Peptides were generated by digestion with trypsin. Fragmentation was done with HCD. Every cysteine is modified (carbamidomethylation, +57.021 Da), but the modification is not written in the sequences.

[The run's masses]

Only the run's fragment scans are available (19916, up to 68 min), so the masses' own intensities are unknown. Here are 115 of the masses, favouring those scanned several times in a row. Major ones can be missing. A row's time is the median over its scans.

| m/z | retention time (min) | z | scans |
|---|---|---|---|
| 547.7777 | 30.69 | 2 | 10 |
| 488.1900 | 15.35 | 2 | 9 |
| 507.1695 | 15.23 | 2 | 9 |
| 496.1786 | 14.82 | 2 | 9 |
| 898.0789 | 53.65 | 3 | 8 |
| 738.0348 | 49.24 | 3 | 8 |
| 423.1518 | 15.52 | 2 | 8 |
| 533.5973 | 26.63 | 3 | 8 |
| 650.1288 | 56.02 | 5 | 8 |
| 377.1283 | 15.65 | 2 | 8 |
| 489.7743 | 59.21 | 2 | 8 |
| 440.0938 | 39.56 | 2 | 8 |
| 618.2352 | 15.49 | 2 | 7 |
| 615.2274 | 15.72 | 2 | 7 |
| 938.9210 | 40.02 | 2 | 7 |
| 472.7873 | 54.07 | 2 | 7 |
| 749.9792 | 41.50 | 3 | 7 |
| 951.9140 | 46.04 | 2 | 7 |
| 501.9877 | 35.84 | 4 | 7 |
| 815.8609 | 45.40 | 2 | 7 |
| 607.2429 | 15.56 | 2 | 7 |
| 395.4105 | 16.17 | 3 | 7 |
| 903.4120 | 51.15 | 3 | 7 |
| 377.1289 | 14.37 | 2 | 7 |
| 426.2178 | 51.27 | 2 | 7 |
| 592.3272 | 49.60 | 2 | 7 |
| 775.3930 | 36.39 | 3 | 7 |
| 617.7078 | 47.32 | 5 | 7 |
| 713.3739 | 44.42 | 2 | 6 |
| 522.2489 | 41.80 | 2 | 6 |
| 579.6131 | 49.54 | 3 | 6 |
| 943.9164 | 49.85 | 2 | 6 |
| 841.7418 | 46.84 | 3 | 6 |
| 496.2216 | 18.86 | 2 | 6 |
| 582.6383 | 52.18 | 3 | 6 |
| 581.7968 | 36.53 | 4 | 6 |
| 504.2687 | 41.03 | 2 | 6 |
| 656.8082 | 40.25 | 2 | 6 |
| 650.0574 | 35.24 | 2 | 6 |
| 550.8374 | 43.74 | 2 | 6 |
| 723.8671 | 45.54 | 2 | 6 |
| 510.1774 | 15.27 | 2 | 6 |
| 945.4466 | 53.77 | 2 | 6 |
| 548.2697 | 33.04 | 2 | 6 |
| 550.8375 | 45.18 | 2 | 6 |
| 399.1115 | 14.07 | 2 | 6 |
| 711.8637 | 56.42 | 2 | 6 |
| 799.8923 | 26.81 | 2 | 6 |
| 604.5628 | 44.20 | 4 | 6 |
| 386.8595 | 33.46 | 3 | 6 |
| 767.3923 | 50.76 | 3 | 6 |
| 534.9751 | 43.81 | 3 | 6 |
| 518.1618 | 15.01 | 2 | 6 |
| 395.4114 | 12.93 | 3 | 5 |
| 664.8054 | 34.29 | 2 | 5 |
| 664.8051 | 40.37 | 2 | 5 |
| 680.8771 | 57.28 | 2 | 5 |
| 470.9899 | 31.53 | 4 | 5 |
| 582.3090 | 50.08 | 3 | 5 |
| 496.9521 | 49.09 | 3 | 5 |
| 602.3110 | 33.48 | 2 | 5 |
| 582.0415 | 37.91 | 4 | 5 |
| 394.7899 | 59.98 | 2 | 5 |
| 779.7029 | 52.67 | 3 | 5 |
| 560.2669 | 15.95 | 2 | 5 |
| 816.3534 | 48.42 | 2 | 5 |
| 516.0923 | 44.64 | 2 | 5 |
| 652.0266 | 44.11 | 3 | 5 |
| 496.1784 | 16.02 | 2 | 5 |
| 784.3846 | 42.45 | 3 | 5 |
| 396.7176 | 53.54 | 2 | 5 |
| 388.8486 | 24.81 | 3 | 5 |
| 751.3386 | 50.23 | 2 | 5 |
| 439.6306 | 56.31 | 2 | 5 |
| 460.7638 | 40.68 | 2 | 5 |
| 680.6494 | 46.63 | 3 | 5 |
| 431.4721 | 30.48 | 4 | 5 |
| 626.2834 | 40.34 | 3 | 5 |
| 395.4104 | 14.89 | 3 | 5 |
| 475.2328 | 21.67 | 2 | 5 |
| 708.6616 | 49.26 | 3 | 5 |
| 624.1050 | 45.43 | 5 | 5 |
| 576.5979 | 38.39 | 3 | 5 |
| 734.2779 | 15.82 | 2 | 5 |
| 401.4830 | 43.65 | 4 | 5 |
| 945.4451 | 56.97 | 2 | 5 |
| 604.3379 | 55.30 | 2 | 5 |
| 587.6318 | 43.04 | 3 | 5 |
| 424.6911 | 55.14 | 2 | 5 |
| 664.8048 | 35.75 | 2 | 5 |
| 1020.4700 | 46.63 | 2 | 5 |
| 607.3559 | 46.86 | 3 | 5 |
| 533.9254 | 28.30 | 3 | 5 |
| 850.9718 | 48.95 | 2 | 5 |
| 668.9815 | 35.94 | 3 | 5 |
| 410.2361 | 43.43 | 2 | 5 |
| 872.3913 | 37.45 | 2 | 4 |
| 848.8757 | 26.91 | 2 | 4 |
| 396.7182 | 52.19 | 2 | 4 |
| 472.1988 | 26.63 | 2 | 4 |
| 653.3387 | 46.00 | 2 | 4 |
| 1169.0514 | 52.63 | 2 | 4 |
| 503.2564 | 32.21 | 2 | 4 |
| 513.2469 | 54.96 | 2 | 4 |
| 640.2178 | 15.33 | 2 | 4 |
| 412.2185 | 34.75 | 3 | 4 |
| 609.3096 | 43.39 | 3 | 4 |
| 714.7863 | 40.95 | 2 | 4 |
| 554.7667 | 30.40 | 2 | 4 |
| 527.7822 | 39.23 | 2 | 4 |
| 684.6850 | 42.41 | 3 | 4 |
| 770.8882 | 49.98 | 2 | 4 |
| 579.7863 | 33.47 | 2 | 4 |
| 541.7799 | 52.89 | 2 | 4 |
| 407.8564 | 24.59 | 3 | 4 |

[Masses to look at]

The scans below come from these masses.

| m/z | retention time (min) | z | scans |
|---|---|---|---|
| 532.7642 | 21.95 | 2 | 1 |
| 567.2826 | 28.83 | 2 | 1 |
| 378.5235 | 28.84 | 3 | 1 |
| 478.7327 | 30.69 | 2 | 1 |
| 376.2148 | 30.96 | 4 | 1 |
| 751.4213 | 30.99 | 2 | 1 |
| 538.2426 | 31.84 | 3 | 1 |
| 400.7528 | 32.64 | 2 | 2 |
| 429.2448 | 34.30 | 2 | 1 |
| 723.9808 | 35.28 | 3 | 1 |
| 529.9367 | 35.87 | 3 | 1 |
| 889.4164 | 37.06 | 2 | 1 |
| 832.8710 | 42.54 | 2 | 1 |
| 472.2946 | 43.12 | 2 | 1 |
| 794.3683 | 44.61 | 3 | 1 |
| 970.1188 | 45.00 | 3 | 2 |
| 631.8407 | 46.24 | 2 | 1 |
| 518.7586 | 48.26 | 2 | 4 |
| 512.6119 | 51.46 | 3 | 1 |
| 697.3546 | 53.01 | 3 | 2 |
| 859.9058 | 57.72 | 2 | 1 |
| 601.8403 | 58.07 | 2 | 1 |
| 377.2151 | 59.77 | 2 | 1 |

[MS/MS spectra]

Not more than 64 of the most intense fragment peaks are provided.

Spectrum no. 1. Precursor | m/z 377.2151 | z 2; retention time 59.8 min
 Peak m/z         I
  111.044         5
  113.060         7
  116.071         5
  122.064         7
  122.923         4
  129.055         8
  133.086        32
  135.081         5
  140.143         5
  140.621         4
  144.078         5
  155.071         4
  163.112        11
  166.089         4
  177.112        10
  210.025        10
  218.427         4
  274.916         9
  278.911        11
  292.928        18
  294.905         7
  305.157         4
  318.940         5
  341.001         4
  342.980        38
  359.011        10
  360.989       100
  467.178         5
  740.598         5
Hits: none found

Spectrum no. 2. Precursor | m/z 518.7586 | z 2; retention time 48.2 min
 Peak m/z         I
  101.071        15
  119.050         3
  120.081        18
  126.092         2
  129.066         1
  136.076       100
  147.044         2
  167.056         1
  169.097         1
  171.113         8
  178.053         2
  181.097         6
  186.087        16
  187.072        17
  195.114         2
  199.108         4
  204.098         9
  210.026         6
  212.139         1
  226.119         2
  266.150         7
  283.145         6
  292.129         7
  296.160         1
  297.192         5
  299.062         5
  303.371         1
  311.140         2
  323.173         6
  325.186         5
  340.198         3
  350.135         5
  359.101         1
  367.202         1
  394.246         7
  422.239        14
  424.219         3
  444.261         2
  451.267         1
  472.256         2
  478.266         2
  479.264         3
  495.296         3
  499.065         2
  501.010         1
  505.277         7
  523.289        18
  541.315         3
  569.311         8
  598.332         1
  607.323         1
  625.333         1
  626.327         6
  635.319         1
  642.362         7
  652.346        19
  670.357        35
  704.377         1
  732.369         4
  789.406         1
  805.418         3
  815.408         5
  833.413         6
Hits:
  TPPAGVFYQG, 99%
Fragment annotation:
204.098  y2
199.108  b2
296.160  b3
367.202  b4
424.219  b5
523.289  b6
670.357  b7
833.413  b8
186.087  y2-H2O
187.072  y2-NH3
350.135  y3-NH3
181.097  b2-H2O
505.277  b6-H2O
652.346  b7-H2O
815.408  b8-H2O
171.113  a2
495.296  a6
642.362  a7
129.066  internal AG
169.097  internal PA
195.114  internal PP
226.119  internal PAG
266.150  internal PPA
283.145  internal FY-CO
292.129  internal YQ
311.140  internal FY
323.173  internal PPAG
325.186  internal PAGV
422.239  internal PPAGV
472.256  internal PAGVF
569.311  internal PPAGVF
635.319  internal PAGVFY
101.071  imm(Q)
120.081  imm(F)
136.076  imm(Y)

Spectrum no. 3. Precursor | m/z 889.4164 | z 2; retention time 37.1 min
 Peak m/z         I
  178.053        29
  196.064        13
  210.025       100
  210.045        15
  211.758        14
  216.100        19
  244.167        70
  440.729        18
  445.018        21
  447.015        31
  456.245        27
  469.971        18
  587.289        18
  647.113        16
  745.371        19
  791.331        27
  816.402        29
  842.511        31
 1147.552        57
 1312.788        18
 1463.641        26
Hits:
  QSVSDNPSFATSTPDPK, 90%
Fragment annotation:
244.167  y2
456.245  y4
745.371  y7
816.402  y8
1147.552  y11
1463.641  y14
216.100  b2

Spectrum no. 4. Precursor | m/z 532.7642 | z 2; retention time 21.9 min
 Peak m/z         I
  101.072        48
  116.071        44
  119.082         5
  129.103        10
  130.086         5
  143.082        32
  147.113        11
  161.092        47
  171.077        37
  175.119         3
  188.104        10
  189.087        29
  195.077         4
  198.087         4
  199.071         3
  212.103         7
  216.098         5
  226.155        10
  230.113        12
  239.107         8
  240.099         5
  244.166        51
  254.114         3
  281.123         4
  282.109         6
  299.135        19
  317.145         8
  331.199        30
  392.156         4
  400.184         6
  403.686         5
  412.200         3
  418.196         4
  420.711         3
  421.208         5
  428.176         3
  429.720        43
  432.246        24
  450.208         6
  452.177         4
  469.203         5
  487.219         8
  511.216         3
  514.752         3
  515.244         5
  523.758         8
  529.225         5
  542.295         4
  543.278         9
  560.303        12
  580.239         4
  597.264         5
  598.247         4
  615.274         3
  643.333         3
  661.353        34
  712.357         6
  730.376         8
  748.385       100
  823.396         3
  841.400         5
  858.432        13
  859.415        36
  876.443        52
Hits:
  STQSTQTSPK, 99%
Fragment annotation:
147.113  y1
244.166  y2
331.199  y3
432.246  y4
560.303  y5
661.353  y6
748.385  y7
876.443  y8
189.087  b2
317.145  b3
129.103  y1-H2O
130.086  y1-NH3
226.155  y2-H2O
542.295  y5-H2O
543.278  y5-NH3
730.376  y7-H2O
858.432  y8-H2O
859.415  y8-NH3
429.720  y8-H2O++
171.077  b2-H2O
299.135  b3-H2O
487.219  b5-H2O
615.274  b6-H2O
161.092  a2
523.758  p-H2O++
188.104  internal QS-CO
198.087  internal QS-H2O
212.103  internal TQ-H2O
216.098  internal QS
230.113  internal TQ
418.196  internal TQST
101.072  imm(Q)

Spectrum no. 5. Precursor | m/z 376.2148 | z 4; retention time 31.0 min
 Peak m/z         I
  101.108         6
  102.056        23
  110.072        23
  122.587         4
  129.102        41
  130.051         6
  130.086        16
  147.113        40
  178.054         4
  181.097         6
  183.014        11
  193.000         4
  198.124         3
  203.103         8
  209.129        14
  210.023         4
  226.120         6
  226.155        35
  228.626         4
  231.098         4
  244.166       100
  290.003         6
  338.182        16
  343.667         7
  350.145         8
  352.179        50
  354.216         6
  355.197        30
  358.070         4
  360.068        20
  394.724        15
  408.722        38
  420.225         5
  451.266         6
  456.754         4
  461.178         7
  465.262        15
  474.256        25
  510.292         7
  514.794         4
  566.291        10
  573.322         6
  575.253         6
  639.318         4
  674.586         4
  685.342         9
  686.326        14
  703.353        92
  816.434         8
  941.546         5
Hits:
  KPQPDHILVTEPK, 99%
Fragment annotation:
147.113  y1
244.166  y2
122.587  y2++
474.256  y4
573.322  y5
226.155  b2
354.216  b3
451.266  b4
566.291  b5
703.353  b6
352.179  b6++
816.434  b7
408.722  b7++
465.262  b8++
514.794  b9++
420.225  b11+++
129.102  y1-H2O
130.086  y1-NH3
355.197  y3-H2O
228.626  y4-H2O++
209.129  b2-NH3
685.342  b6-H2O
686.326  b6-NH3
343.667  b6-NH3++
456.754  b8-NH3++
101.108  a1
198.124  internal PQ-CO
203.103  internal TE-CO
226.120  internal PQ
231.098  internal TE
350.145  internal PDH
575.253  internal PQPDH
102.056  imm(E)
110.072  imm(H)

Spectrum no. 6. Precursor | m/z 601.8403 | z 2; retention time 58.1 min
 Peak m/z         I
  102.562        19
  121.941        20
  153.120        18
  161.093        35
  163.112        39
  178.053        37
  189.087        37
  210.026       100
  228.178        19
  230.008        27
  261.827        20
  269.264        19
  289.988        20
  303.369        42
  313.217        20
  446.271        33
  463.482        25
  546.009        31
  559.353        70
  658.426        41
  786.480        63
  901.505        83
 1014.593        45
Hits:
  TSLDQVLASLR, 99%
Fragment annotation:
446.271  y4
559.353  y5
658.426  y6
786.480  y7
901.505  y8
1014.593  y9
189.087  b2
161.093  a2

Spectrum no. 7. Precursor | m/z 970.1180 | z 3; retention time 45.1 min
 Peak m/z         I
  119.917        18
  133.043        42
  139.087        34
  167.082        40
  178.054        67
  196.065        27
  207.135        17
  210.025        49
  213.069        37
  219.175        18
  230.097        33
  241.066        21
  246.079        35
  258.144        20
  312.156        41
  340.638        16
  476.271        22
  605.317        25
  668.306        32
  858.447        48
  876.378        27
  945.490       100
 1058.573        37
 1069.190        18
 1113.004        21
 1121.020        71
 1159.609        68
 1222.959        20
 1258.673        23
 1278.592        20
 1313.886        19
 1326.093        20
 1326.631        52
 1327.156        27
Hits:
  CPPDVVPACHNSNDSVTISGPVESLEK, 90%
Fragment annotation:
476.271  y4
605.317  y5
858.447  y8
945.490  y9
1058.573  y10
1159.609  y11
1258.673  y12
1121.020  y21++
668.306  b6
258.144  y2-H2O
133.043  a1
230.097  a2
312.156  internal PDV

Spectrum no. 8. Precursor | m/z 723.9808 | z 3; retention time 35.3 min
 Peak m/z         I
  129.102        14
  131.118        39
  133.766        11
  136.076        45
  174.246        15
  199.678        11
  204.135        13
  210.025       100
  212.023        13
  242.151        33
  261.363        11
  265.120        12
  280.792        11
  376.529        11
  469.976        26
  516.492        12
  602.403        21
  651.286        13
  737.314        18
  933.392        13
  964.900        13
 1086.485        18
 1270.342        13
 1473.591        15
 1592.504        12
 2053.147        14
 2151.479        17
Hits:
  IQEYYGDSQSFKDM[Oxidation]EEGK, 90%
Fragment annotation:
204.135  y2
1086.485  y9
651.286  y11++
737.314  y13++
964.900  y16++
242.151  b2
129.102  y1-H2O
136.076  imm(Y)

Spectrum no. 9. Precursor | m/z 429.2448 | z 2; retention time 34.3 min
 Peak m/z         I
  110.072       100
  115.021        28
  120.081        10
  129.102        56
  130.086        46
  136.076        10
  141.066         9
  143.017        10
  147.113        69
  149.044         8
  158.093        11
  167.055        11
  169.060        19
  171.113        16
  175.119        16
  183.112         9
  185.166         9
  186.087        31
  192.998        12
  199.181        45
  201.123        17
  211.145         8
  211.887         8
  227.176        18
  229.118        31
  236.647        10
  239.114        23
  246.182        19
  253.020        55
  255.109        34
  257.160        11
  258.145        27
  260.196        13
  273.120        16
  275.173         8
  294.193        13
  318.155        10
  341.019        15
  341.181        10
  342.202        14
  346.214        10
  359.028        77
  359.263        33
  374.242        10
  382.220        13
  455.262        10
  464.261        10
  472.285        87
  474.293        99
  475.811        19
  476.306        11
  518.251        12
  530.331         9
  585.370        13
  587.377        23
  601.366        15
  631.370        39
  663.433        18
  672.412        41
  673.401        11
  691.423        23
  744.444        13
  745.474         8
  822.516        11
Hits: no reliable match

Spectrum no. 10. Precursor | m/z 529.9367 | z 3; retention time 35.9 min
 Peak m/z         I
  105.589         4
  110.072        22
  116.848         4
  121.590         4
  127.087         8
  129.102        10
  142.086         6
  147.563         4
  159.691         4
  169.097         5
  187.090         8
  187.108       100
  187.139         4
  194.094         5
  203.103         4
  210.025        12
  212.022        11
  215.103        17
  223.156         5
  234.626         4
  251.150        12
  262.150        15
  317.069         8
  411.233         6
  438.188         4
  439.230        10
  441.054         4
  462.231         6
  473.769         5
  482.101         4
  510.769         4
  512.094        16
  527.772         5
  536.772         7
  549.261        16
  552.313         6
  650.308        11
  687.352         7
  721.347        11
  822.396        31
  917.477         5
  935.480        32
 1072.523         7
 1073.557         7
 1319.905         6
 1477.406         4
Hits:
  DVTTVHLTATSAESR, 99%
Fragment annotation:
262.150  y2
462.231  y4
549.261  y5
650.308  y6
721.347  y7
822.396  y8
935.480  y9
536.772  y10++
687.352  y13++
215.103  b2
917.477  y9-H2O
527.772  y10-H2O++
187.108  a2
203.103  internal TT
223.156  internal HL-CO
251.150  internal HL
439.230  internal TTVH
110.072  imm(H)

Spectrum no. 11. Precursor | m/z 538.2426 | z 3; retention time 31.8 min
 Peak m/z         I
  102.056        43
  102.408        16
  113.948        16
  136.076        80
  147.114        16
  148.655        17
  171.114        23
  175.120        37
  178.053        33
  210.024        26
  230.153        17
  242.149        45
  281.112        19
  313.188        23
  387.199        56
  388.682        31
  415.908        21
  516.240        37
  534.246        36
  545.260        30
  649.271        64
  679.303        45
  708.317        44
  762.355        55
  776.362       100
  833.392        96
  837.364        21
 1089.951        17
Hits:
  KEASEYEPYEPDR, 99%
Fragment annotation:
175.120  y1
387.199  y3
516.240  y4
679.303  y5
776.362  y6
388.682  y6++
545.260  b5
708.317  b6
837.364  b7
230.153  a2
102.056  imm(E)
136.076  imm(Y)

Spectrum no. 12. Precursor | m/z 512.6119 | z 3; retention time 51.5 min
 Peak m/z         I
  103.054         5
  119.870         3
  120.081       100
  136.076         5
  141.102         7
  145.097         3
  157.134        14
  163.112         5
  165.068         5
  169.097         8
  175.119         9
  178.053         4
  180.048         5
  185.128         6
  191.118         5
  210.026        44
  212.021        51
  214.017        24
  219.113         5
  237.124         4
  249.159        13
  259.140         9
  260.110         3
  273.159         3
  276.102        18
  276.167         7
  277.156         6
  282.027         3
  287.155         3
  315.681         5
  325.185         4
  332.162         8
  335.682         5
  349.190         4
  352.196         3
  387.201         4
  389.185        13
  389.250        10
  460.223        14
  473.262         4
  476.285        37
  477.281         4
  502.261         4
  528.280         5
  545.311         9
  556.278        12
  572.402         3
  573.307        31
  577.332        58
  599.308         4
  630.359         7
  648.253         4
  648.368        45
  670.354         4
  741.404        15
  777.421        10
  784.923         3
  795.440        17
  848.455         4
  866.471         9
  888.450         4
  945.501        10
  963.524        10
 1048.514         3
Hits:
  ALM[Oxidation]QLPAFATSITR, 99%
Fragment annotation:
175.119  y1
276.167  y2
389.250  y3
476.285  y4
577.332  y5
648.368  y6
795.440  y7
866.471  y8
963.524  y9
185.128  b2
332.162  b3
460.223  b4
573.307  b5
670.354  b6
741.404  b7
259.140  y2-NH3
630.359  y6-H2O
315.681  y6-H2O++
777.421  y7-H2O
848.455  y8-H2O
945.501  y9-H2O
473.262  y9-H2O++
556.278  b5-NH3
157.134  a2
545.311  a5
141.102  internal PA-CO
169.097  internal PA
191.118  internal AF-CO
219.113  internal AF
276.102  internal M[Oxidation]Q
387.201  internal PAFA
389.185  internal LM[Oxidation]Q
120.081  imm(F)

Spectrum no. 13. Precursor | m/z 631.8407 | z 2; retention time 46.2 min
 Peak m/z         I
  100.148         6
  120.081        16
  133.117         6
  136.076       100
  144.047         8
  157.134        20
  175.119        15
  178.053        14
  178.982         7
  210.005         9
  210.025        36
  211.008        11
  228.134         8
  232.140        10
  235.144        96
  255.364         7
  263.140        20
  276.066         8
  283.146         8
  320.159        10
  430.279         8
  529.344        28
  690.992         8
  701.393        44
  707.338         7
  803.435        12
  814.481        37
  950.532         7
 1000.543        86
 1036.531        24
Hits:
  YVGEIGDVVVGR, 99%
Fragment annotation:
175.119  y1
232.140  y2
430.279  y4
529.344  y5
701.393  y7
814.481  y8
1000.543  y10
263.140  b2
320.159  b3
235.144  a2
136.076  imm(Y)

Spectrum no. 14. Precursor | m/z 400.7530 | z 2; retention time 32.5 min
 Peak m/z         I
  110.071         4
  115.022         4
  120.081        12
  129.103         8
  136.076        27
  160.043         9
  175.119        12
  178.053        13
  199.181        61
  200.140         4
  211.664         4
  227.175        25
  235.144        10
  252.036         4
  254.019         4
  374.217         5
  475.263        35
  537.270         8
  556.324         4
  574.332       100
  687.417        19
Hits:
  LLVTQAR, 98%
Fragment annotation:
175.119  y1
374.217  y3
475.263  y4
574.332  y5
687.417  y6
227.175  b2
556.324  y5-H2O
199.181  a2

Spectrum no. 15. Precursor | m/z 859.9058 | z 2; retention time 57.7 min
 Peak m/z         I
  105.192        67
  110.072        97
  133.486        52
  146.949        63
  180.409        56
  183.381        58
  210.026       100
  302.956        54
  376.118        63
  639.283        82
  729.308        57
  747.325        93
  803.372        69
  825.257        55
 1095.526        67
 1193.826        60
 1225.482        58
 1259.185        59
Hits: unassigned

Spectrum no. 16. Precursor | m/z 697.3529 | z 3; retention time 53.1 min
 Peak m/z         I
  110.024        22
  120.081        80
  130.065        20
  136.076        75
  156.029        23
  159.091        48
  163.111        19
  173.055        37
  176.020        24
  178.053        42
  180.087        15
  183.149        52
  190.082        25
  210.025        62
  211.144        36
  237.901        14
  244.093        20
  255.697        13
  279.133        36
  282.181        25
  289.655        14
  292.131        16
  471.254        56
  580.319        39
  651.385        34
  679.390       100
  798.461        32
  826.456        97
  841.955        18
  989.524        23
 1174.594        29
Hits:
  RTPPAGVFYQGWSATPIANG, 90%
Fragment annotation:
190.082  y2
471.254  y5
580.319  b6
679.390  b7
826.456  b8
989.524  b9
1174.594  b11
173.055  y2-NH3
244.093  y3-NH3
798.461  a8
183.149  internal PI-CO
211.144  internal PI
282.181  internal PIA
292.131  internal YQ
120.081  imm(F)
136.076  imm(Y)
159.091  imm(W)

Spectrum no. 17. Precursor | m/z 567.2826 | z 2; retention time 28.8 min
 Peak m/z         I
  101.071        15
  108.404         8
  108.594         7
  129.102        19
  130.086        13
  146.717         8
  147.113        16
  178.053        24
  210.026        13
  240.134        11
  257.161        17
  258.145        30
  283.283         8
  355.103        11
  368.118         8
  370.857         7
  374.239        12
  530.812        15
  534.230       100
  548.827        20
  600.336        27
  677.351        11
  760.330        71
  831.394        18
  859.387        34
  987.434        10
Hits:
  RFDDPEVQK, 99%
Fragment annotation:
147.113  y1
374.239  y3
600.336  y5
534.230  b4
760.330  b6
859.387  b7
129.102  y1-H2O
130.086  y1-NH3
257.161  y2-H2O
258.145  y2-NH3
831.394  a7
101.071  imm(Q)

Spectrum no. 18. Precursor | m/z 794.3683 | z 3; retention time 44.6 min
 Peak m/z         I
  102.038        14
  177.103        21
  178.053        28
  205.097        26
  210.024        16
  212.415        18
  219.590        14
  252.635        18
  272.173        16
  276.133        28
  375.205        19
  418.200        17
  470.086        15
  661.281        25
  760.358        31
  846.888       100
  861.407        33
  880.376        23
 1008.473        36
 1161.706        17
Hits:
  VVDDASEAPGTGSSVFTVNEEGGR with an M+1 precursor, 60%
Fragment annotation:
418.200  y4
661.281  y6
760.358  y7
861.407  y8
1008.473  y9

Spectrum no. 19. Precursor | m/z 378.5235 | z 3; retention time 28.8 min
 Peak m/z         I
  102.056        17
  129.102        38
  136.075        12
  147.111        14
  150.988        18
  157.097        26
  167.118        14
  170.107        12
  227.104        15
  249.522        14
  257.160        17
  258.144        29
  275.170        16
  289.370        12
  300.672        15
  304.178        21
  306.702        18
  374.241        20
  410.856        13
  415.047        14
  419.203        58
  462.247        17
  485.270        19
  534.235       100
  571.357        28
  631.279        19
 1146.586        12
The same neutral mass as scan 17, in a different charge state and at about the same time. The peaks in common include that scan's b4, y1 and y3.
Hits:
  RFDDPEVQK, 99%
Fragment annotation:
147.111  y1
275.170  y2
374.241  y3
300.672  y5++
304.178  b2
419.203  b3
534.235  b4
631.279  b5
129.102  y1-H2O
257.160  y2-H2O
258.144  y2-NH3
485.270  y4-H2O
227.104  internal PE
102.056  imm(E)

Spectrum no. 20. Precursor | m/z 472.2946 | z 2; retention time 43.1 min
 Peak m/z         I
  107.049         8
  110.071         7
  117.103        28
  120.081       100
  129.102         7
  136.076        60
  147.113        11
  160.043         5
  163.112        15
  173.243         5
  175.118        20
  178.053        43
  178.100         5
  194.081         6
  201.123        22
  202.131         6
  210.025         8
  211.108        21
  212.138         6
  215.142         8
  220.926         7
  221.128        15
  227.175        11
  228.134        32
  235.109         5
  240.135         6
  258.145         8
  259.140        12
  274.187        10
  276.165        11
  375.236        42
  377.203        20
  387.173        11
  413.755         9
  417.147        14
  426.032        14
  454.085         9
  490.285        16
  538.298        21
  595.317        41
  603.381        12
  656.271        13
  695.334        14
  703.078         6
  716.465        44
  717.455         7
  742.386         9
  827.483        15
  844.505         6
Hits:
  VQLLLTEK, 95%
Fragment annotation:
147.113  y1
377.203  y3
490.285  y4
603.381  y5
716.465  y6
844.505  y7
228.134  b2
129.102  y1-H2O
258.145  y2-H2O
827.483  y7-NH3
413.755  y7-H2O++
211.108  b2-NH3

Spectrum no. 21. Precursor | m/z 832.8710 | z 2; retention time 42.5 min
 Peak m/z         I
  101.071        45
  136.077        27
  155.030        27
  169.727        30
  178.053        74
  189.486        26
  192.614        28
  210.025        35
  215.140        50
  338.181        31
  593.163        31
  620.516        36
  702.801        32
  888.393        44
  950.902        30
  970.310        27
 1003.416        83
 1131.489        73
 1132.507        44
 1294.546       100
Hits:
  LEQYQDCYNLYR, 90%
Fragment annotation:
338.181  y2
888.393  y6
1003.416  y7
1131.489  y8
1294.546  y9
702.801  y10-H2O++
215.140  a2
101.071  imm(Q)
136.077  imm(Y)

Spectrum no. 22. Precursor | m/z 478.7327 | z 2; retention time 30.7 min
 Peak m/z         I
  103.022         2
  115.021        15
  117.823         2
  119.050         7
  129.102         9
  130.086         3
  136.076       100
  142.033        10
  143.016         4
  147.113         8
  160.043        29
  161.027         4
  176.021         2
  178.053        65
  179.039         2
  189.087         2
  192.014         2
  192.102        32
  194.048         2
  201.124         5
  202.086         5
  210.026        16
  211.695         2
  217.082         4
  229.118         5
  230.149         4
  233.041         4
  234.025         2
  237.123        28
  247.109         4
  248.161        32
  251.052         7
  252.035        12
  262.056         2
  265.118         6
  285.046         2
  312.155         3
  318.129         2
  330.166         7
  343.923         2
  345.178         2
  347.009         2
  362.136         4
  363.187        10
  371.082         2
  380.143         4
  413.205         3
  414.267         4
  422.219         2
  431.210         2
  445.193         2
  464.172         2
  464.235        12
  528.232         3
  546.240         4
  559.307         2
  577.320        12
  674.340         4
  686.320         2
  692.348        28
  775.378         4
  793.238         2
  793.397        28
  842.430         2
Hits:
  YTDLTDTK, 99%
Fragment annotation:
147.113  y1
248.161  y2
363.187  y3
464.235  y4
577.320  y5
692.348  y6
793.397  y7
265.118  b2
380.143  b3
129.102  y1-H2O
130.086  y1-NH3
230.149  y2-H2O
345.178  y3-H2O
559.307  y5-H2O
674.340  y6-H2O
775.378  y7-H2O
247.109  b2-H2O
362.136  b3-H2O
237.123  a2
189.087  internal TD-CO
201.124  internal DL-CO
217.082  internal TD
229.118  internal DL
312.155  internal TDL-H2O
318.129  internal TDT
330.166  internal TDL
431.210  internal TDLT
445.193  internal DLTD
136.076  imm(Y)

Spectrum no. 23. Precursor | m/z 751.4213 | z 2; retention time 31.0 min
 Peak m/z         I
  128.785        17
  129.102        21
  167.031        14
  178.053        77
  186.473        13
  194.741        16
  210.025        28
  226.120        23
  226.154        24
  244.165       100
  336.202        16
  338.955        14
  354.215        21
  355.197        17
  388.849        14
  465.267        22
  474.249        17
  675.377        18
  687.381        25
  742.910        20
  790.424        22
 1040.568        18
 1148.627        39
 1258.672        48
The same neutral mass as scan 5, at another charge and at about the same time. Shared peaks include that scan's b2, b3, b8++, y2 and y4.
Hits:
  KPQPDHILVTEPK, 99%
Fragment annotation:
244.165  y2
474.249  y4
1148.627  y10
687.381  y12++
226.154  b2
354.215  b3
465.267  b8++
1258.672  b11
129.102  y1-H2O
355.197  y3-H2O
336.202  b3-H2O
742.910  p-NH3++
226.120  internal PQ
675.377  internal PDHILV

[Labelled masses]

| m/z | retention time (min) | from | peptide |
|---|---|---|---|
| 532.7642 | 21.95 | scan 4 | STQSTQTSPK |
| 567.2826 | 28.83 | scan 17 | RFDDPEVQK |
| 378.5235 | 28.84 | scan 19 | RFDDPEVQK |
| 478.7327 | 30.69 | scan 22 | YTDLTDTK |
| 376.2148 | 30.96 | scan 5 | KPQPDHILVTEPK |
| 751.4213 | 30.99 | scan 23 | KPQPDHILVTEPK |
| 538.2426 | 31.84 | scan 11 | KEASEYEPYEPDR |
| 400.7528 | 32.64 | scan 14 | LLVTQAR |
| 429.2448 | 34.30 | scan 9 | not assigned |
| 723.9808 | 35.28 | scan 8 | IQEYYGDSQSFKDM[Oxidation]EEGK |
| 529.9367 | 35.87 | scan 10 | DVTTVHLTATSAESR |
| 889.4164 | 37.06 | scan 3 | QSVSDNPSFATSTPDPK |
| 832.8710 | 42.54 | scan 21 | LEQYQDCYNLYR |
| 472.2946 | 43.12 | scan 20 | VQLLLTEK |
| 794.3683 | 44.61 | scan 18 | VVDDASEAPGTGSSVFTVNEEGGR with an M+1 precursor (uncertain) |
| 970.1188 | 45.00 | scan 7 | CPPDVVPACHNSNDSVTISGPVESLEK |
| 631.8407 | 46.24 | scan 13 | YVGEIGDVVVGR |
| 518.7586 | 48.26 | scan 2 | TPPAGVFYQG |
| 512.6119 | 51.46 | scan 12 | ALM[Oxidation]QLPAFATSITR |
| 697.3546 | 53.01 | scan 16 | RTPPAGVFYQGWSATPIANG |
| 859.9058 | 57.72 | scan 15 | not assigned |
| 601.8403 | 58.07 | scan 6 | TSLDQVLASLR |
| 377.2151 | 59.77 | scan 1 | not assigned |